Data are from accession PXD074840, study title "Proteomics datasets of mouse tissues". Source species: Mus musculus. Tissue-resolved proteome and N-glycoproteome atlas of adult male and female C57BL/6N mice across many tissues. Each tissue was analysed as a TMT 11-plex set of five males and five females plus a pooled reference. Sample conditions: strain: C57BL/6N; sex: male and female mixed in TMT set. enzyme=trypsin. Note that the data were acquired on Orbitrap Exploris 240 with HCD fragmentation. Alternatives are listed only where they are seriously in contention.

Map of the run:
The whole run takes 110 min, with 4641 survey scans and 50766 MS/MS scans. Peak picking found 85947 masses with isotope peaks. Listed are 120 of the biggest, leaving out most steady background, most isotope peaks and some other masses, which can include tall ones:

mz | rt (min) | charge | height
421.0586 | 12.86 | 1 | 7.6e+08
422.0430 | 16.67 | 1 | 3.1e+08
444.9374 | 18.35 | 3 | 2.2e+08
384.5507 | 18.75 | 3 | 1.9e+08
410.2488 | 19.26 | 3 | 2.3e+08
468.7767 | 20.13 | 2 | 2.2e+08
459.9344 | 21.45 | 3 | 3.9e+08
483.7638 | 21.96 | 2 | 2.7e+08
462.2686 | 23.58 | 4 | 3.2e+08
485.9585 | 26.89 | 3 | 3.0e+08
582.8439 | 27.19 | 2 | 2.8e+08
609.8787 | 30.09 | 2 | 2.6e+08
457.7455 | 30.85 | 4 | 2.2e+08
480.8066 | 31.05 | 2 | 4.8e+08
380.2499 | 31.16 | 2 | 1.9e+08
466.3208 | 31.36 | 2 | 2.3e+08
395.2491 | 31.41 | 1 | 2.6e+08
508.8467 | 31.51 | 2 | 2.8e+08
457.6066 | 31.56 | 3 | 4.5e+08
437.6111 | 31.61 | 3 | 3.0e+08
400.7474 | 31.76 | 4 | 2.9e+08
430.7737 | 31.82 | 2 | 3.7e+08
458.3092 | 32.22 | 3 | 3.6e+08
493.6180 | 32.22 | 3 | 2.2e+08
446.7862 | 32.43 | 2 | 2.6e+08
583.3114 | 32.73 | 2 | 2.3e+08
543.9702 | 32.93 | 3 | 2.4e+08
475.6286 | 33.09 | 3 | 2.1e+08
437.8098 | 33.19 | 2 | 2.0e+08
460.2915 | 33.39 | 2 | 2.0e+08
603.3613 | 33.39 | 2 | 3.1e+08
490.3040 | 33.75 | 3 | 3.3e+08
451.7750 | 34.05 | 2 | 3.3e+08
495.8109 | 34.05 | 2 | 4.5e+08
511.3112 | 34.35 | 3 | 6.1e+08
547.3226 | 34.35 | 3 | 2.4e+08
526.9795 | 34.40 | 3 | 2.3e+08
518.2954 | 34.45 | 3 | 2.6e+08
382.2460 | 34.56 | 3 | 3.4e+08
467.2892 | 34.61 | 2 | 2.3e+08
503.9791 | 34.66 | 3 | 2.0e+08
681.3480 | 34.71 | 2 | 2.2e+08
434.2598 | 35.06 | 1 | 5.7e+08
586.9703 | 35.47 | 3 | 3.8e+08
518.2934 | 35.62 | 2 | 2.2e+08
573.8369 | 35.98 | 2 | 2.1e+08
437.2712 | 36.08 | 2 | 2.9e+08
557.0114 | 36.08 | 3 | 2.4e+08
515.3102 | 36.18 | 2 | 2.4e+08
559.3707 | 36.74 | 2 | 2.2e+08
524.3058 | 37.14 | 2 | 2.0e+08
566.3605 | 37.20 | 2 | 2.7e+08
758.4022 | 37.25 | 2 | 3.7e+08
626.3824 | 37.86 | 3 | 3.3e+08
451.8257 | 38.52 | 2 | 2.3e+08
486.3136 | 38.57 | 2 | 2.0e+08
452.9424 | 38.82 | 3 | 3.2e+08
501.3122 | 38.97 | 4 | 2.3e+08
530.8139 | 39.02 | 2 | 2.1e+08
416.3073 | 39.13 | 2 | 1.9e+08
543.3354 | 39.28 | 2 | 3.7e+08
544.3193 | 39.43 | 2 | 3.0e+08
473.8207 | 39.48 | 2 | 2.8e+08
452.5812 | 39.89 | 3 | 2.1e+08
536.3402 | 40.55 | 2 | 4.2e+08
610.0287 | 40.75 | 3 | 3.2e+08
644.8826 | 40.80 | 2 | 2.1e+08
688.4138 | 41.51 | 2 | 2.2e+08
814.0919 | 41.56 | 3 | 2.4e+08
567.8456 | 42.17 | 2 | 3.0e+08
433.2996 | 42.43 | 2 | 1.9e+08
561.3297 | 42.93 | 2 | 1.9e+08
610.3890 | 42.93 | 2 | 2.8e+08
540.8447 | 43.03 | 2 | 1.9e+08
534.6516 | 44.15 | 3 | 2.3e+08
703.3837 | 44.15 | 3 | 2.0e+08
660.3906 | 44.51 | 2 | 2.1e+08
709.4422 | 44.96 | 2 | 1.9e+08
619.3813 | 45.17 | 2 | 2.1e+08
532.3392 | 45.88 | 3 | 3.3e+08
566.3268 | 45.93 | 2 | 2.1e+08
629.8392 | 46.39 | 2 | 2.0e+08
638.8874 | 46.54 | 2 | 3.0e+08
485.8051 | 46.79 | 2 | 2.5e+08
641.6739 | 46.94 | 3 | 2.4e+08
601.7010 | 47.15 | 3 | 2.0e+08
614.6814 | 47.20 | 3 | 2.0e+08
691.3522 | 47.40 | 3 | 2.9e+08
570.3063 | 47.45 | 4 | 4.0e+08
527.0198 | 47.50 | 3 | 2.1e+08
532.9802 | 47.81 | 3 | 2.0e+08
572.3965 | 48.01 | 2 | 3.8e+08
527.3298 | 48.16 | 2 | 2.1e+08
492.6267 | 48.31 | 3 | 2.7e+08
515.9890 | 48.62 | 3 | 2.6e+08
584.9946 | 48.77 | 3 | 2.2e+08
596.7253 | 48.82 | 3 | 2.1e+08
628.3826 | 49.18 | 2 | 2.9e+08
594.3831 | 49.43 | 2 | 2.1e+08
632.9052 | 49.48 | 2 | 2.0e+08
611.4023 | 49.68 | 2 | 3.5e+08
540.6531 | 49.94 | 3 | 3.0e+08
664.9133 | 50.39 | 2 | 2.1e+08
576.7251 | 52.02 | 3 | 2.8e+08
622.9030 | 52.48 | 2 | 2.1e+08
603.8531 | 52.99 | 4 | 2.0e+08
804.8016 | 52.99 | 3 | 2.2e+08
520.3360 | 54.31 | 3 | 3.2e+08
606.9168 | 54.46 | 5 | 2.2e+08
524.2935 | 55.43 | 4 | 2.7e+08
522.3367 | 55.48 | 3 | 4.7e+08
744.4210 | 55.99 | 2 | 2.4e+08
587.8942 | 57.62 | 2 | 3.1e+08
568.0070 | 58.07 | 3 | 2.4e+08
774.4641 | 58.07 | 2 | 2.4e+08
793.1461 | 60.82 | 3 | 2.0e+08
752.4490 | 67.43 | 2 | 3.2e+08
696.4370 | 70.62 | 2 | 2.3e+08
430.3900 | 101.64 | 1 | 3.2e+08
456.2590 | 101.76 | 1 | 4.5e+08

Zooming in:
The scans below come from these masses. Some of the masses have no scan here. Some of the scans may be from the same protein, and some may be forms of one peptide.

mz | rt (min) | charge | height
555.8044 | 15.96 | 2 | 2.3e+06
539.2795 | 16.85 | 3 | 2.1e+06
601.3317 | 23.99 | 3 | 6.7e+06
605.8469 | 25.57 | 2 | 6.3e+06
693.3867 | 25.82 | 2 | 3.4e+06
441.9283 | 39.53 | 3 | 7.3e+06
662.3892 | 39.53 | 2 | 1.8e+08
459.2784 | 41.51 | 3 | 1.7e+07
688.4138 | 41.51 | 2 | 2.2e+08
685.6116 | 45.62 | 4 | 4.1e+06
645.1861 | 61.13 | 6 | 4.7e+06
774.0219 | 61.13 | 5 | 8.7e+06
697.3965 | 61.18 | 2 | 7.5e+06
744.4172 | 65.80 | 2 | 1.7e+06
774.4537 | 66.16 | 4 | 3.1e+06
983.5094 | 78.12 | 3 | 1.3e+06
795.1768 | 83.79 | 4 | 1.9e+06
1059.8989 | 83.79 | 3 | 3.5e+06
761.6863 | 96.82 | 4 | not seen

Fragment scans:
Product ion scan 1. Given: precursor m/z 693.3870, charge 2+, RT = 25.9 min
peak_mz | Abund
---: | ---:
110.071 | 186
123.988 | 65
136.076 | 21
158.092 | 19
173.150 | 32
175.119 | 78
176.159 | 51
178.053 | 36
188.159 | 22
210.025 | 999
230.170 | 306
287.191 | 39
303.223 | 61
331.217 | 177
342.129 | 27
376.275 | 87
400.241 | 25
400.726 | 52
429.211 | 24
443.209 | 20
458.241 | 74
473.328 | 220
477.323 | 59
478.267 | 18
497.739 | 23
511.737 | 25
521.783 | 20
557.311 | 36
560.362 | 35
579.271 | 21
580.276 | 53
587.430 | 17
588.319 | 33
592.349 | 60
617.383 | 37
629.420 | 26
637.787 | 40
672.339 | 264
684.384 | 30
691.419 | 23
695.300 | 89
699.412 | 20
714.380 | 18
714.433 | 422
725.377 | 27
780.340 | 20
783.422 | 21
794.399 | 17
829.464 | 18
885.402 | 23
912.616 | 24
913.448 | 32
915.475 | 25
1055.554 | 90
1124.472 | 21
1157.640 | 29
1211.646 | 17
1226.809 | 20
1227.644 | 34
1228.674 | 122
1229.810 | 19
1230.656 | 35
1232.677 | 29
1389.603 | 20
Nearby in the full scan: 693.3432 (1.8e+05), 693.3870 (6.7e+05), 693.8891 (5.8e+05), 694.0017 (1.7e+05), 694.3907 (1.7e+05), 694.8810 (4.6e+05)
Assignment: (tmt)-TPEDPGSPK(tmt) (prob. 99%)
Source protein: Solute carrier family 23 member 1 (Slc23a1, Q9Z2J0)
Ion assignments:
230.170: whole tag
303.223: a1
331.217: b1
342.129: internal PED
376.275: y1
473.328: y2
557.311: b3
560.362: y3
617.383: y4
672.339: b4
684.384: precursor-H2O++
714.433: y5
829.464: y6
913.448: b7
1055.554: y8
Another precursor seems to contribute: (tmt)-RVAEDDEDDDVDTK(tmt) (3+, m/z 694.01): y2 477.323, y3 592.349, y4 691.419, b6 915.475, b10 1389.603

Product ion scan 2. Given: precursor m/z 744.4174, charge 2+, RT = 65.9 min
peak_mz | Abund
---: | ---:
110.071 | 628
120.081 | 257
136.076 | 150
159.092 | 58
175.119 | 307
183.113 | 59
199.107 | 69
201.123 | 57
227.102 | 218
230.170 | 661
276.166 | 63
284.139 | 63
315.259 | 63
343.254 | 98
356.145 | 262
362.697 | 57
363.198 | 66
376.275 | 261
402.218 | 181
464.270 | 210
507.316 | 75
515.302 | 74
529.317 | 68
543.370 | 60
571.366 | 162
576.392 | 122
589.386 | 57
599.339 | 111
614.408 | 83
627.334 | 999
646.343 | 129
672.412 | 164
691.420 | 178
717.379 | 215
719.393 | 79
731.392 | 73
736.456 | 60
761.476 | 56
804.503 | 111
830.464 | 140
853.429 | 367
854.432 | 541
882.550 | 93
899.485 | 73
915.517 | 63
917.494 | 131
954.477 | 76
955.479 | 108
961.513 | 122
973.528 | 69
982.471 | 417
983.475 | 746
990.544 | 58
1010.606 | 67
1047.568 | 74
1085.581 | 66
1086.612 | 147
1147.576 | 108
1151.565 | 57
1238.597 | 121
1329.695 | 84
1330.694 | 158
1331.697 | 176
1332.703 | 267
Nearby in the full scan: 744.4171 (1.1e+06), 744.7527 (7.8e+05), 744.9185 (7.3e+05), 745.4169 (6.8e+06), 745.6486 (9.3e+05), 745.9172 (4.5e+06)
Assignment: (tmt)-GDIMAISPWIR (prob. 90%)
Source protein: Solute carrier family 23 member 1 (Slc23a1, Q9Z2J0)
Ion assignments:
159.092: Imm-W
175.119: y1
230.170: whole tag
402.218: b2
515.302: b3
646.343: b4
717.379: b5
830.464: b6
899.485: b7-H2O
917.494: b7
973.528: y8
1086.612: y9

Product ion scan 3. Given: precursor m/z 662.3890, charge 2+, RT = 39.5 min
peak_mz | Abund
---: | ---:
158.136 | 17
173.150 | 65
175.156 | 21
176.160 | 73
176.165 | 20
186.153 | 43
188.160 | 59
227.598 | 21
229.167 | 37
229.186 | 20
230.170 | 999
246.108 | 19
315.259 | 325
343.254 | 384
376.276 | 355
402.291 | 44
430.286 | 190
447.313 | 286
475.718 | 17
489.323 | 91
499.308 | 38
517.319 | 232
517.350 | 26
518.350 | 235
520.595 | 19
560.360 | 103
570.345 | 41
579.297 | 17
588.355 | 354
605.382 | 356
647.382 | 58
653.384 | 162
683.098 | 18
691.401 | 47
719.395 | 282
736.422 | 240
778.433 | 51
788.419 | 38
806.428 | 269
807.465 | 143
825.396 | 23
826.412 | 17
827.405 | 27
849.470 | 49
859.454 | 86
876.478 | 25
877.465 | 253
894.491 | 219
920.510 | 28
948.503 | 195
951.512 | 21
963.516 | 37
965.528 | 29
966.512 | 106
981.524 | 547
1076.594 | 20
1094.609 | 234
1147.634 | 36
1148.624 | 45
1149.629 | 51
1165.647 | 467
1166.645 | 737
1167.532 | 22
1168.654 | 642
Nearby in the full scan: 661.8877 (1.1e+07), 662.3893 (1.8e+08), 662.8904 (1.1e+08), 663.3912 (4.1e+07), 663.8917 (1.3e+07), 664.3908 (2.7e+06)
Assignment: (tmt)-LSSAMSAAK(tmt) (prob. 99%)
Source protein: Malate dehydrogenase, cytoplasmic (Mdh1, P14152)
Ion assignments:
230.170: whole tag
246.108: internal SSA
315.259: a1
343.254: b1
376.276: y1
402.291: a2
430.286: b2
447.313: y2
489.323: a3
499.308: b3-H2O
517.319: b3
518.350: y3
560.360: a4
570.345: b4-H2O
588.355: b4
605.382: y4
653.384: precursor-H2O++
691.401: a5
719.395: b5
736.422: y5
778.433: a6
788.419: b6-H2O
806.428: b6
807.465: y6
849.470: a7
859.454: b7-H2O
876.478: y7-H2O
877.465: b7
894.491: y7
920.510: a8
948.503: b8
963.516: y8-H2O
981.524: y8

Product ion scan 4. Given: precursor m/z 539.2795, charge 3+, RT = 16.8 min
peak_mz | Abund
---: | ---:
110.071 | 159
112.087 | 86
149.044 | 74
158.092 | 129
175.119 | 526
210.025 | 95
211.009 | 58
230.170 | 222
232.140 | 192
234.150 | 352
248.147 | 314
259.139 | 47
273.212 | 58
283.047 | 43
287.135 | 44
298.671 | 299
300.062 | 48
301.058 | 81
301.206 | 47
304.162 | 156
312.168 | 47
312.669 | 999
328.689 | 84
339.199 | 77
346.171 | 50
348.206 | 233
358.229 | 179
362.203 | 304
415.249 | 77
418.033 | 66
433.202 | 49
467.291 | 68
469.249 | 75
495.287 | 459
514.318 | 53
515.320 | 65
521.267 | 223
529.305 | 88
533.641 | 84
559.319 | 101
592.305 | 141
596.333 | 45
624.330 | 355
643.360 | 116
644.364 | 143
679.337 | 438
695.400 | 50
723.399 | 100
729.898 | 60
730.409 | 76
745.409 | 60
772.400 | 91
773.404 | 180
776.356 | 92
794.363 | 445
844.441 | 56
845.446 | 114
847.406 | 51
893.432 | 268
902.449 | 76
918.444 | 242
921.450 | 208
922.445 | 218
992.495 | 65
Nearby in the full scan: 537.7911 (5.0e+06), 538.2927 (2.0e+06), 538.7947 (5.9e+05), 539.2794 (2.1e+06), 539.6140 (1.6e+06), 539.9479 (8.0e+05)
Assignment: (tmt)-QHEVVDSAGTSTR (prob. 99%)
Source protein: Solute carrier family 23 member 1 (Slc23a1, Q9Z2J0)
Ion assignments:
110.071: Imm-H
112.087: Imm-R-NH3
158.092: y1-NH3
175.119: y1
230.170: whole tag
248.147: b2++
259.139: y2-NH3
312.669: b3++
346.171: y3-NH3
358.229: b1
362.203: b4++
467.291: a2
469.249: b6++
495.287: b2
521.267: y5
592.305: y6
596.333: a3
624.330: b3
679.337: y7
695.400: a4
723.399: b4
776.356: y8-H2O
794.363: y8
893.432: y9
992.495: y10

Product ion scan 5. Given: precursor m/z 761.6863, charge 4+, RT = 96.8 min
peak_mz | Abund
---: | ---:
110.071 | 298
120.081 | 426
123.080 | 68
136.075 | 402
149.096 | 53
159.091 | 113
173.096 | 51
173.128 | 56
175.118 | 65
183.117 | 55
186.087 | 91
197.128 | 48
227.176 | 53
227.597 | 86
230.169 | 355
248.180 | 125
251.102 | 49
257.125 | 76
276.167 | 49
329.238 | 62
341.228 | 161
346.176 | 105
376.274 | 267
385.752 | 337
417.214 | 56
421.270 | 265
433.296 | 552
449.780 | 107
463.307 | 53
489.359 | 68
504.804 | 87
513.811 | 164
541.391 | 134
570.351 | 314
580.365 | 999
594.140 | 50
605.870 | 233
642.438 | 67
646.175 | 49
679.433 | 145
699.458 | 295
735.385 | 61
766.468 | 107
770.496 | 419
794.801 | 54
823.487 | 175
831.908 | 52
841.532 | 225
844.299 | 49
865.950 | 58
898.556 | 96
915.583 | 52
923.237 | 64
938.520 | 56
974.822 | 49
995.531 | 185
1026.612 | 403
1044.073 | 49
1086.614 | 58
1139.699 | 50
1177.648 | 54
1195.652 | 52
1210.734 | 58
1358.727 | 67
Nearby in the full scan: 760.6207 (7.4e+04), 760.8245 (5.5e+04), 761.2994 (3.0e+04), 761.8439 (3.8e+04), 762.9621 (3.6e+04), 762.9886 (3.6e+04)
Assignment: (tmt)-VLVTGAAGQIAYSLLYSIGNGSVFGK(tmt) (prob. 99%)
Source protein: Malate dehydrogenase, cytoplasmic (Mdh1, P14152)
Ion assignments:
120.081: Imm-F
136.075: Imm-Y
186.087: internal GQ
227.176: internal LL
230.169: whole tag
251.102: internal YS
257.125: internal AGQ
329.238: b1
376.274: y1
433.296: y2
541.391: b3
580.365: y3
642.438: b4
679.433: y4
699.458: b5
766.468: y5
770.496: b6
823.487: y6
841.532: b7
898.556: b8
1026.612: b9
1139.699: b10
1177.648: y10-NH3
1210.734: b11

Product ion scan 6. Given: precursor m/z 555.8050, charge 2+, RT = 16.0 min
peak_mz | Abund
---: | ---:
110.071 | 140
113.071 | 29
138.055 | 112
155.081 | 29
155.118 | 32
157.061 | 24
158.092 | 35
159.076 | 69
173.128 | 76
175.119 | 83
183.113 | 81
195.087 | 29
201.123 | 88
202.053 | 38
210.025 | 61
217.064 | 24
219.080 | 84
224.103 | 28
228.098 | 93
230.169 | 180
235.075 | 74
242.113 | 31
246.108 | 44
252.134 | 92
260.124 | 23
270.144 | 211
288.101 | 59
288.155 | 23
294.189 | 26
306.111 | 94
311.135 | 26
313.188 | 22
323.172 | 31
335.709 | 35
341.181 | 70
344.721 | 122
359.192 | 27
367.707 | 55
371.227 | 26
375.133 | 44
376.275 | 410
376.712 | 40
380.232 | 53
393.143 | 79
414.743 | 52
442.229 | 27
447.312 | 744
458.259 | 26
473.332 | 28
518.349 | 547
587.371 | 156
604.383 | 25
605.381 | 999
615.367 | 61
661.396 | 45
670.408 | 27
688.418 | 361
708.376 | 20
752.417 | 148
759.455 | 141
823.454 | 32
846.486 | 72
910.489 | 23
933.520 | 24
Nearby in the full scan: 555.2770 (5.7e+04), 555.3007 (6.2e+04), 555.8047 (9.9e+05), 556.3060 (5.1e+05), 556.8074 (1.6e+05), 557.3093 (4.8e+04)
Against scan 3, this peptide measures about 213.17 Da lighter. The peaks in common include scan 3's y1, y2, y3 and y4.
Assignment: LSSAM(ox)SAAK(tmt) (prob. 99%)
Source protein: Malate dehydrogenase, cytoplasmic (Mdh1, P14152)
Ion assignments:
159.076: internal SA
173.128: a2
183.113: b2-H2O
201.123: b2
217.064: internal M(ox)S-H2O
219.080: internal AM(ox)
228.098: internal SSA-H2O
230.169: whole tag
235.075: internal M(ox)S
246.108: internal SSA
270.144: b3-H2O
288.101: internal SAM(ox)-H2O
288.155: b3
294.189: y4-H2O++
306.111: internal SAM(ox)
341.181: b4-H2O
359.192: b4
367.707: y5-H2O++
376.275: y1
376.712: y5++
393.143: internal SSAM(ox)
442.229: b5-CH4SO
447.312: y2
518.349: y3
587.371: y4-H2O
605.381: y4
688.418: y5-CH4SO
752.417: y5
759.455: y6-CH4SO
823.454: y6
846.486: y7-CH4SO
910.489: y7
933.520: y8-CH4SO

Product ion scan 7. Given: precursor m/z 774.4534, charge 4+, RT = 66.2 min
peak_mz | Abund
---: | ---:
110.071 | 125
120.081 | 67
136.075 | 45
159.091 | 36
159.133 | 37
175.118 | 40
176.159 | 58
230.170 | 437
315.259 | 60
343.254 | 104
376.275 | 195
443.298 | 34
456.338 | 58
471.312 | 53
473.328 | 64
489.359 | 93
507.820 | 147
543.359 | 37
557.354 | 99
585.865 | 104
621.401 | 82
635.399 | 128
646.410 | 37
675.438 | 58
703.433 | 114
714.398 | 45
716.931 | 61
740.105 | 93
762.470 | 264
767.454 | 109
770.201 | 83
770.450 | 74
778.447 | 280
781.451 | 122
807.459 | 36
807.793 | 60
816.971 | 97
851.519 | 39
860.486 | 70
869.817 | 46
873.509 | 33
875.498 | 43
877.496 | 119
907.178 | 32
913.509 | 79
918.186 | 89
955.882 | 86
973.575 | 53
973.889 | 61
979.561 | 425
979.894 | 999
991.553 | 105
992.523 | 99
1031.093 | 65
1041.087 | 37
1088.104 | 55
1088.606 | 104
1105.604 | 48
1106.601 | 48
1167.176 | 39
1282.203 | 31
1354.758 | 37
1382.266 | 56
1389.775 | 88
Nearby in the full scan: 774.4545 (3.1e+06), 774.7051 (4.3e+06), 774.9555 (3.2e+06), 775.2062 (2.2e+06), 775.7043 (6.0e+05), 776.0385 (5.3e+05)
Assignment: (tmt)-LQGK(tmt)EVGVYEALK(tmt)DDSWLK(tmt) (prob. 99%)
Source protein: Malate dehydrogenase, cytoplasmic (Mdh1, P14152)
Ion assignments:
136.075: Imm-Y
159.091: Imm-W
230.170: whole tag
315.259: a1
343.254: b1
376.275: y1
443.298: b4++
471.312: b2
489.359: y2
507.820: b5++
557.354: b6++
585.865: b7++
635.399: b8++
675.438: y3
716.931: b9++
740.105: b14+++
762.470: y4
767.454: y9++
770.201: precursor-NH3++++
770.450: precursor-NH3++++ M+1
778.447: b15+++
781.451: b10++
807.459: b16+++
807.793: b16+++ M+1
816.971: b11++
873.509: b12++
875.498: y17+++
877.496: y5
907.178: b18+++
913.509: y11++
918.186: y18+++
991.553: y13++
992.523: y6
1041.087: y14++
1105.604: y15++
1167.176: b15++

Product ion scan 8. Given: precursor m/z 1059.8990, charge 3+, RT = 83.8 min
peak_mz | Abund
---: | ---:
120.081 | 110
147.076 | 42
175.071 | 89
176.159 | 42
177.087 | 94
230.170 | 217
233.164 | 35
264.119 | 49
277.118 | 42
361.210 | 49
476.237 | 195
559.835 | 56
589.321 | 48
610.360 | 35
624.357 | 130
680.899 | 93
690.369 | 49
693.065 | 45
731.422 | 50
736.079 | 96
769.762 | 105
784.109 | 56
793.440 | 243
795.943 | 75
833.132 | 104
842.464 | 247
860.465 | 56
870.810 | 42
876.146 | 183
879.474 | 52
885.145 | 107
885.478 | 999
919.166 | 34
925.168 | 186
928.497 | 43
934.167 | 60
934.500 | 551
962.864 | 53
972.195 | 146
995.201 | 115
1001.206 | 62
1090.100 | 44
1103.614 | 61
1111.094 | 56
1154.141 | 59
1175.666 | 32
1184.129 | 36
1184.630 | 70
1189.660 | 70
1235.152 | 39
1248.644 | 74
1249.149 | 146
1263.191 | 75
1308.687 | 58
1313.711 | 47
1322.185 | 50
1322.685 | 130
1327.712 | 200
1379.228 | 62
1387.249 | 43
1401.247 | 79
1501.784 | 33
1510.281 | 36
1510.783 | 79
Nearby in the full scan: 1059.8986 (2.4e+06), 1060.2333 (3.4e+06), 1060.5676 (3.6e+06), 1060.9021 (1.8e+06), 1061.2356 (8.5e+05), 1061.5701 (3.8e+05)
Assignment: (tmt)-MDLTAK(tmt)ELTEEK(tmt)ETAFEFLSSA (prob. 99%)
Source protein: Malate dehydrogenase, cytoplasmic (Mdh1, P14152)
Ion assignments:
120.081: Imm-F
177.087: y2
230.170: whole tag
264.119: y3
361.210: b1
476.237: b2
559.835: b6++
589.321: b3
624.357: b7++
680.899: b8++
690.369: b4
731.422: b9++
795.943: b10++
860.465: b11++
1103.614: b13++
1154.141: b14++
1189.660: b15++
1263.191: b16++
1327.712: b17++
1401.247: b18++

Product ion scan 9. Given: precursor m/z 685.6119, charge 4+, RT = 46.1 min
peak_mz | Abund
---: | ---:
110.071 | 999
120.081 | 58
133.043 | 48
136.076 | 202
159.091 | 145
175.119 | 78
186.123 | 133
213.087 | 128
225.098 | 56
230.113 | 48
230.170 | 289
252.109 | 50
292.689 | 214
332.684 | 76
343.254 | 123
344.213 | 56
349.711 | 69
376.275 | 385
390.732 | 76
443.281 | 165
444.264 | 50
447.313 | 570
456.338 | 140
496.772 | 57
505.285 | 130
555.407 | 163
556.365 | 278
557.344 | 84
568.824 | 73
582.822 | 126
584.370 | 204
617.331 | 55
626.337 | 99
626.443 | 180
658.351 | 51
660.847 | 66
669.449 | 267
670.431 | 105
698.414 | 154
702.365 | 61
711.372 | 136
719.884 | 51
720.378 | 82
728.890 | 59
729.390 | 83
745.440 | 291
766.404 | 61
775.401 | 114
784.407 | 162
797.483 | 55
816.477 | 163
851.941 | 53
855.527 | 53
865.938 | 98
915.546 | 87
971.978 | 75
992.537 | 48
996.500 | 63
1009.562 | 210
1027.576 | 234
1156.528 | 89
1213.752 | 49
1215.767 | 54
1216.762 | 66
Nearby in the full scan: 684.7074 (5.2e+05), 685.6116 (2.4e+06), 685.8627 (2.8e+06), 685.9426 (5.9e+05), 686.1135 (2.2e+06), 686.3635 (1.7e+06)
Assignment: (tmt)-NVIIWGN(deam)HSSTQYPDVNHAK(tmt) (prob. 95%)
Source protein: Malate dehydrogenase, cytoplasmic (Mdh1, P14152)
Ion assignments:
110.071: Imm-H
136.076: Imm-Y
159.091: Imm-W
213.087: internal PD
225.098: internal HS
230.113: internal TQ
230.170: whole tag
252.109: internal NH
292.689: y3++
344.213: b1
349.711: y4++
376.275: y1
390.732: y5-NH3++
443.281: b2
447.313: y2
496.772: y7-NH3++
505.285: y7++
556.365: b3
582.822: b8++
584.370: y3
617.331: b9-H2O++
626.337: b9++
660.847: b10-H2O++
669.449: b4
698.414: y4
711.372: b11-H2O++
720.378: b11++
775.401: b12-H2O++
784.407: b12++
797.483: y5
855.527: b5
865.938: b13++
971.978: b15++
992.537: y7-NH3
1009.562: y7
1027.576: b7

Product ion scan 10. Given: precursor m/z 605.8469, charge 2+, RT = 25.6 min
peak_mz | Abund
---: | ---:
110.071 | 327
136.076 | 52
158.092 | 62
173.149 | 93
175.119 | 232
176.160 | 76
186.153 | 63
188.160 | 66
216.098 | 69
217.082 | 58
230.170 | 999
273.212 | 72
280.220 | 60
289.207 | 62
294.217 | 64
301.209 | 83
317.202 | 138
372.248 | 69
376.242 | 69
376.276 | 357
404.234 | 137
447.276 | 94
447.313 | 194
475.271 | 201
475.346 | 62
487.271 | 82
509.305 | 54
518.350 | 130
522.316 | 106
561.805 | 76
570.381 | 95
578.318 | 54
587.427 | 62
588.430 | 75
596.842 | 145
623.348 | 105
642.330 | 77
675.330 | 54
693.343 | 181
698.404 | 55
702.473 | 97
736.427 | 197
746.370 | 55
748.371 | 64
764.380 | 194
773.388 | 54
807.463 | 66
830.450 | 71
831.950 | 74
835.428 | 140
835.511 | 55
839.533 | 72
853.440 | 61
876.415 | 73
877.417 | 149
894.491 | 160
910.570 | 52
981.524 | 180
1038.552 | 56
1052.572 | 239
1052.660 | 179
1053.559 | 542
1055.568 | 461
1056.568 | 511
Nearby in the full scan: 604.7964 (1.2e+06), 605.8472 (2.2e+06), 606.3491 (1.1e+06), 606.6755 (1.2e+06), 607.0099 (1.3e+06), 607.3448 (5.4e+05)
Against scan 3, the neutral mass is about 113.08 Da lighter. Recurring here: scan 3's y1, y2, y3, y5, y6 and y7. Moved by the same mass: that scan's b2 to 317.202 (b1 here), b3 to 404.234 (b2 here), b4 to 475.271 (b3 here), b6 to 693.343 (b5 here), b7 to 764.380 (b6 here).
Assignment: (tmt)-SSAMSAAK(tmt) (prob. 99%)
Source protein: Malate dehydrogenase, cytoplasmic (Mdh1, P14152)
Ion assignments:
230.170: whole tag
289.207: a1
317.202: b1
376.242: a2
376.276: y1
404.234: b2
447.276: a3
447.313: y2
475.271: b3
518.350: y3
596.842: precursor-H2O++
675.330: b5-H2O
693.343: b5
736.427: y5
746.370: b6-H2O
764.380: b6
807.463: y6
894.491: y7

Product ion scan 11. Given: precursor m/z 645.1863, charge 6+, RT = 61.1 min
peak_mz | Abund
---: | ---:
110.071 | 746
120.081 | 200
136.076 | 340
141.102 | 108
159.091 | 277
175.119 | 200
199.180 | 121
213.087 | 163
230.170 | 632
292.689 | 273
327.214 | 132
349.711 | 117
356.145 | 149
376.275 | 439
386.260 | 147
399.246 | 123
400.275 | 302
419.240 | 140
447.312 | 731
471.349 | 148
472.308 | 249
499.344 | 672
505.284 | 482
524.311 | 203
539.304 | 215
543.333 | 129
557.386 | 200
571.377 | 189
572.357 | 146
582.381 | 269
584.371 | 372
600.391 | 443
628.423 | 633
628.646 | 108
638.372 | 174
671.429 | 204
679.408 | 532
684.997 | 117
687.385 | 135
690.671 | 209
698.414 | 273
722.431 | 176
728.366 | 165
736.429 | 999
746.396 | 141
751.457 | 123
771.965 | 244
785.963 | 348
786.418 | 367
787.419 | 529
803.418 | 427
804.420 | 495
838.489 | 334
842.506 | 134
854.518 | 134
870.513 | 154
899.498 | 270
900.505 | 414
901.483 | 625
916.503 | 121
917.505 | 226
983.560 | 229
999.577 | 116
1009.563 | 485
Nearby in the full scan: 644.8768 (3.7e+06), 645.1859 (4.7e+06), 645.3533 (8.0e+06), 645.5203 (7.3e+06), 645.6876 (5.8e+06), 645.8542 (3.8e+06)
Against scan 9, the neutral mass is about 1126.66 Da heavier. Shared peaks include scan 9's y1, y2, y3, y3++, y4, y4++, y7 and y7++.
Assignment: (tmt)-LGVTADDVK(tmt)NVIIWGNHSSTQYPDVNHAK(tmt) (prob. 99%)
Source protein: Malate dehydrogenase, cytoplasmic (Mdh1, P14152)
Ion assignments:
110.071: Imm-H
136.076: Imm-Y
159.091: Imm-W
213.087: internal PD
230.170: whole tag
292.689: y3++
349.711: y4++
376.275: y1
399.246: y5++
400.275: b2
447.312: y2
471.349: a3
472.308: internal K(tmt)N
499.344: b3
505.284: y7++
571.377: internal VK(tmt)N
572.357: internal DVK(tmt)
582.381: b4-H2O
584.371: y3
600.391: b4
628.646: y15+++
671.429: b5
679.408: b9++
687.385: internal DDVK(tmt)
690.671: y16+++
698.414: y4
728.366: y17+++
736.429: b10++
785.963: b11++
842.506: b12++
901.483: b7
1009.563: y7

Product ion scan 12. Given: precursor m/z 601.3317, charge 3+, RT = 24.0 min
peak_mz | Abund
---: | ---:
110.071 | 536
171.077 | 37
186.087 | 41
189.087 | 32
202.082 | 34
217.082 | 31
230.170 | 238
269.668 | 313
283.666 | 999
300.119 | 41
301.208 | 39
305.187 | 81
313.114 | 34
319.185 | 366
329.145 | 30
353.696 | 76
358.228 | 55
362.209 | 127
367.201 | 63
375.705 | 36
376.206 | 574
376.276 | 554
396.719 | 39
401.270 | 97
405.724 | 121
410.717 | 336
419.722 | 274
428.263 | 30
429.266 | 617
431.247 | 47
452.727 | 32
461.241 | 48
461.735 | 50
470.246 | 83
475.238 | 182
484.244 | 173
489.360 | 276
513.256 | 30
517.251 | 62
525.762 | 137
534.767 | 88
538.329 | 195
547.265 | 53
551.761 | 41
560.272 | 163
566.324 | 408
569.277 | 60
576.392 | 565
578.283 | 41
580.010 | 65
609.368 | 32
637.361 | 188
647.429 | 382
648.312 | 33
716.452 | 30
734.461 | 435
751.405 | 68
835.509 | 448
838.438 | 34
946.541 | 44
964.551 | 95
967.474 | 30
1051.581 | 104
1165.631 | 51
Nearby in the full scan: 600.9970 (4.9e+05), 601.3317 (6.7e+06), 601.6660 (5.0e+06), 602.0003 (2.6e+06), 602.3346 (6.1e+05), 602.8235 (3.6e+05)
Assignment: (tmt)-AGAHANSETSASLK(tmt) (prob. 99%)
Source protein: Solute carrier family 23 member 1 (Slc23a1, Q9Z2J0)
Ion assignments:
110.071: Imm-H
171.077: internal TS-H2O
186.087: internal AN
189.087: internal TS
202.082: internal NS
217.082: internal SE
230.170: whole tag
283.666: b4++
301.208: b1
319.185: b5++
358.228: b2
367.201: b6-H2O++
376.206: b6++
376.276: y1
401.270: a3
410.717: b7-H2O++
419.722: b7++
429.266: b3
475.238: b8-H2O++
484.244: b8++
489.360: y2
525.762: b9-H2O++
534.767: b9++
538.329: a4
566.324: b4
569.277: b10-H2O++
576.392: y3
578.283: b10++
609.368: a5
637.361: b5
647.429: y4
648.312: b12-H2O++
716.452: y5-H2O
734.461: y5
751.405: b6
835.509: y6
838.438: b7
946.541: y7-H2O
964.551: y7
967.474: b8
1051.581: y8
1165.631: y9

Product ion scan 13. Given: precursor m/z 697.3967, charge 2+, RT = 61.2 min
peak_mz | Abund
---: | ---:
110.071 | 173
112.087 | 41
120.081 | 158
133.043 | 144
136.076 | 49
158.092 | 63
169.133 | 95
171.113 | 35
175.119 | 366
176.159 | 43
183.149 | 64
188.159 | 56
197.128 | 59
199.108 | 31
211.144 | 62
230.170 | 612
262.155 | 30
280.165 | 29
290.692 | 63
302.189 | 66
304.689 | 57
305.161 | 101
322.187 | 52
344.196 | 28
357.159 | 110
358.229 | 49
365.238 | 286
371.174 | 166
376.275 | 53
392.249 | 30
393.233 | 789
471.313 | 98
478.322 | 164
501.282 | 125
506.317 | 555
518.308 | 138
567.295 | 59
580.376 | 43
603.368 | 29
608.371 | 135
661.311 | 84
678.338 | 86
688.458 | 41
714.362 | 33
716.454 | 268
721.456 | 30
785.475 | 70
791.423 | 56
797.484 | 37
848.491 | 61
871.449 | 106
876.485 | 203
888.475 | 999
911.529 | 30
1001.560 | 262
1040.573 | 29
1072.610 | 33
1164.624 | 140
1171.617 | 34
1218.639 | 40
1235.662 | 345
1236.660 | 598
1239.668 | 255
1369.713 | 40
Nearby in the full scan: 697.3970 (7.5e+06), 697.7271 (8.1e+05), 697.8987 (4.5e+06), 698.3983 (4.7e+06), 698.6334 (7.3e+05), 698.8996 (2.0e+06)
Assignment: (tmt)-YIPIC(cam)PVFR (prob. 99%)
Source protein: Solute carrier family 23 member 1 (Slc23a1, Q9Z2J0)
Ion assignments:
112.087: Imm-R-NH3
120.081: Imm-F
133.043: Imm-C(cam)
136.076: Imm-Y
158.092: y1-NH3
169.133: internal PV-CO
175.119: y1
183.149: internal IP-CO
197.128: internal PV
211.144: internal IP
230.170: whole tag
305.161: y2-NH3
322.187: y2
344.196: internal PVF
357.159: internal C(cam)PV
365.238: a1
371.174: internal PIC(cam)
393.233: b1
478.322: a2
501.282: y8++
506.317: b2
518.308: y4
567.295: internal PIC(cam)PV
603.368: b3
661.311: y5-NH3
678.338: y5
688.458: a4
714.362: internal PIC(cam)PVF
716.454: b4
791.423: y6
848.491: a5
871.449: y7-NH3
876.485: b5
888.475: y7
1001.560: y8
1072.610: b7
Another precursor seems to contribute: (tmt)-QLHIPTMENGPELILR (3+, m/z 697.39): b2 471.313, b3 608.371, b4 721.456, y7 797.484, y8 911.529, y9 1040.573, y10 1171.617, y12 1369.713

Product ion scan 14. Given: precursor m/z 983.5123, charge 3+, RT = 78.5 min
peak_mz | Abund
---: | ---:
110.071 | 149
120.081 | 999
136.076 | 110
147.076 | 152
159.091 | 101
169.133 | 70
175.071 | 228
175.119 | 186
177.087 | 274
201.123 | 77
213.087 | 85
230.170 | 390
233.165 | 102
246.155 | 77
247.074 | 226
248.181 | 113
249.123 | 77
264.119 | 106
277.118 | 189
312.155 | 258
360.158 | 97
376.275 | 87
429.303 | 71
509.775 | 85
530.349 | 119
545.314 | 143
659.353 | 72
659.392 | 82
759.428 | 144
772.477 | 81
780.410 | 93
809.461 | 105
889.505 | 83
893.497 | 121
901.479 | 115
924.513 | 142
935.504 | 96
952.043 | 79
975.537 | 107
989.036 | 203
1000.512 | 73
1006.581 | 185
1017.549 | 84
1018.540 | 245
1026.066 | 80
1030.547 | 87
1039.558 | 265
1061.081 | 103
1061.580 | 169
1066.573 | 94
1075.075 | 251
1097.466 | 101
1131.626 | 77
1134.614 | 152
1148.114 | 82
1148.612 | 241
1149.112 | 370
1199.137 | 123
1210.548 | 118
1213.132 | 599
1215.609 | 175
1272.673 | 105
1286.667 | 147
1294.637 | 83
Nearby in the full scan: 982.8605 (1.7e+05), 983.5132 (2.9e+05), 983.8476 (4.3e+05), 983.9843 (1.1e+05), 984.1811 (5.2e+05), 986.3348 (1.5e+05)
Relative to scan 8, the neutral mass is about 229.16 Da lighter. Shared peaks include that scan's y2 and y3. Moved by the same mass, divided by the ion's charge: that scan's b2 to 247.074, b3 to 360.158, b7++ to 509.775, b13++ to 989.036, b14++ to 1039.558.
Assignment: MDLTAK(tmt)ELTEEK(tmt)ETAFEFLSSA (prob. 99%)
Source protein: Malate dehydrogenase, cytoplasmic (Mdh1, P14152)
Ion assignments:
120.081: Imm-F
147.076: internal SS-CO
175.071: internal SS
177.087: y2
201.123: internal LS
230.170: whole tag
247.074: b2
249.123: internal FE-CO
264.119: y3
277.118: internal FE
360.158: b3
429.303: internal AK(tmt)
509.775: b7++
530.349: internal TAK(tmt)
659.392: internal TAK(tmt)E
889.505: b6
924.513: b12++
989.036: b13++
1018.540: b7
1030.547: b14-H2O++
1039.558: b14++
1075.075: b15++
1131.626: b8
1148.612: b16++
1149.112: b16++ M+1
1213.132: b17++
1286.667: b18++

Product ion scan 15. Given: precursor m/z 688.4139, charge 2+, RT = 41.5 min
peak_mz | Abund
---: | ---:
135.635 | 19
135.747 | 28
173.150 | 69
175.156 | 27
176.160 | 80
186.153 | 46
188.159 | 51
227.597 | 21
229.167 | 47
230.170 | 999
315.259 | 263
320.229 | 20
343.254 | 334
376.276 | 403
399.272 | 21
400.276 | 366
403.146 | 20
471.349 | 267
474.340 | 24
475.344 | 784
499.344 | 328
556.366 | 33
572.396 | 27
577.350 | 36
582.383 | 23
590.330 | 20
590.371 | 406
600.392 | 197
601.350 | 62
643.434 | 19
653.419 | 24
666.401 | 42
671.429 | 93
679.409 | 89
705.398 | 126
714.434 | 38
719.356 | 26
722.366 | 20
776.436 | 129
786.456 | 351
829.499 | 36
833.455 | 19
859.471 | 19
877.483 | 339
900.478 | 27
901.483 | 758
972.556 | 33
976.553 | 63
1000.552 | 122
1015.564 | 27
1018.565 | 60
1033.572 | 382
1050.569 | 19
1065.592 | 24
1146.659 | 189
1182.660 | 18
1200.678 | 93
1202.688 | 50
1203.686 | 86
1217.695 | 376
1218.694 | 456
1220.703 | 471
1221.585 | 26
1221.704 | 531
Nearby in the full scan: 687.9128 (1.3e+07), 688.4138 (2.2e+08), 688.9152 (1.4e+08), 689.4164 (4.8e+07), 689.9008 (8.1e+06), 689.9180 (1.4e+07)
Against scan 11, the neutral mass is about 2490.26 Da lighter. The peaks in common include scan 11's b2, b3, b4, b5, b7 and y1.
Assignment: (tmt)-LGVTADDVK(tmt) (prob. 99%)
Source protein: Malate dehydrogenase, cytoplasmic (Mdh1, P14152)
Ion assignments:
230.170: whole tag
315.259: a1
343.254: b1
376.276: y1
400.276: b2
403.146: internal TADD
471.349: a3
475.344: y2
499.344: b3
572.396: a4
582.383: b4-H2O
590.371: y3
600.392: b4
643.434: a5
653.419: b5-H2O
671.429: b5
679.409: precursor-H2O++
705.398: y4
776.436: y5
786.456: b6
859.471: y6-H2O
877.483: y6
901.483: b7
972.556: a8
976.553: y7
1000.552: b8
1015.564: y8-H2O
1033.572: y8

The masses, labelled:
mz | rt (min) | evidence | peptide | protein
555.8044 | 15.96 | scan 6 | LSSAM(ox)SAAK(tmt) | Mdh1
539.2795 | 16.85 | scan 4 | (tmt)-QHEVVDSAGTSTR | Slc23a1
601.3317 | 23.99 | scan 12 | (tmt)-AGAHANSETSASLK(tmt) | Slc23a1
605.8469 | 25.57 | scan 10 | (tmt)-SSAMSAAK(tmt) | Mdh1
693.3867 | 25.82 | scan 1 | (tmt)-TPEDPGSPK(tmt) | Slc23a1
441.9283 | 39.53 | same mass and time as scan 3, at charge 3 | (tmt)-LSSAMSAAK(tmt) | Mdh1
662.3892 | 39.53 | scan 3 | (tmt)-LSSAMSAAK(tmt) | Mdh1
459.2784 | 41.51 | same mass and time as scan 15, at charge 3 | (tmt)-LGVTADDVK(tmt) | Mdh1
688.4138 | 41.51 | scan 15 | (tmt)-LGVTADDVK(tmt) | Mdh1
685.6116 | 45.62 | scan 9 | (tmt)-NVIIWGN(deam)HSSTQYPDVNHAK(tmt) | Mdh1
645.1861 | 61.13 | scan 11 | (tmt)-LGVTADDVK(tmt)NVIIWGNHSSTQYPDVNHAK(tmt) | Mdh1
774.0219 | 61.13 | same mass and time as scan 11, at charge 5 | (tmt)-LGVTADDVK(tmt)NVIIWGNHSSTQYPDVNHAK(tmt) | Mdh1
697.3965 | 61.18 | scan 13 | (tmt)-YIPIC(cam)PVFR | Slc23a1
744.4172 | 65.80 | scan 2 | (tmt)-GDIMAISPWIR | Slc23a1
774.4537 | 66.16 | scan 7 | (tmt)-LQGK(tmt)EVGVYEALK(tmt)DDSWLK(tmt) | Mdh1
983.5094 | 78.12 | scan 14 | MDLTAK(tmt)ELTEEK(tmt)ETAFEFLSSA | Mdh1
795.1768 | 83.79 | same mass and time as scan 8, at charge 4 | (tmt)-MDLTAK(tmt)ELTEEK(tmt)ETAFEFLSSA | Mdh1
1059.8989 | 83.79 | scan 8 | (tmt)-MDLTAK(tmt)ELTEEK(tmt)ETAFEFLSSA | Mdh1
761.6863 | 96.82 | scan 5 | (tmt)-VLVTGAAGQIAYSLLYSIGNGSVFGK(tmt) | Mdh1

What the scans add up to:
- Scans 1, 2, 4, 12 and 13: 5 peptides of Solute carrier family 23 member 1 (Slc23a1, Q9Z2J0). These scans cover residues 3-24, 301-311, 536-549 and 568-576 of its 605 residues.
- Scans 3, 5, 6, 7, 8, 9, 10, 11, 14 and 15: 8 peptides of Malate dehydrogenase, cytoplasmic (Mdh1, P14152). These scans cover residues 7-32, 171-199, 202-220, 240-248 and 313-334 of its 334 residues.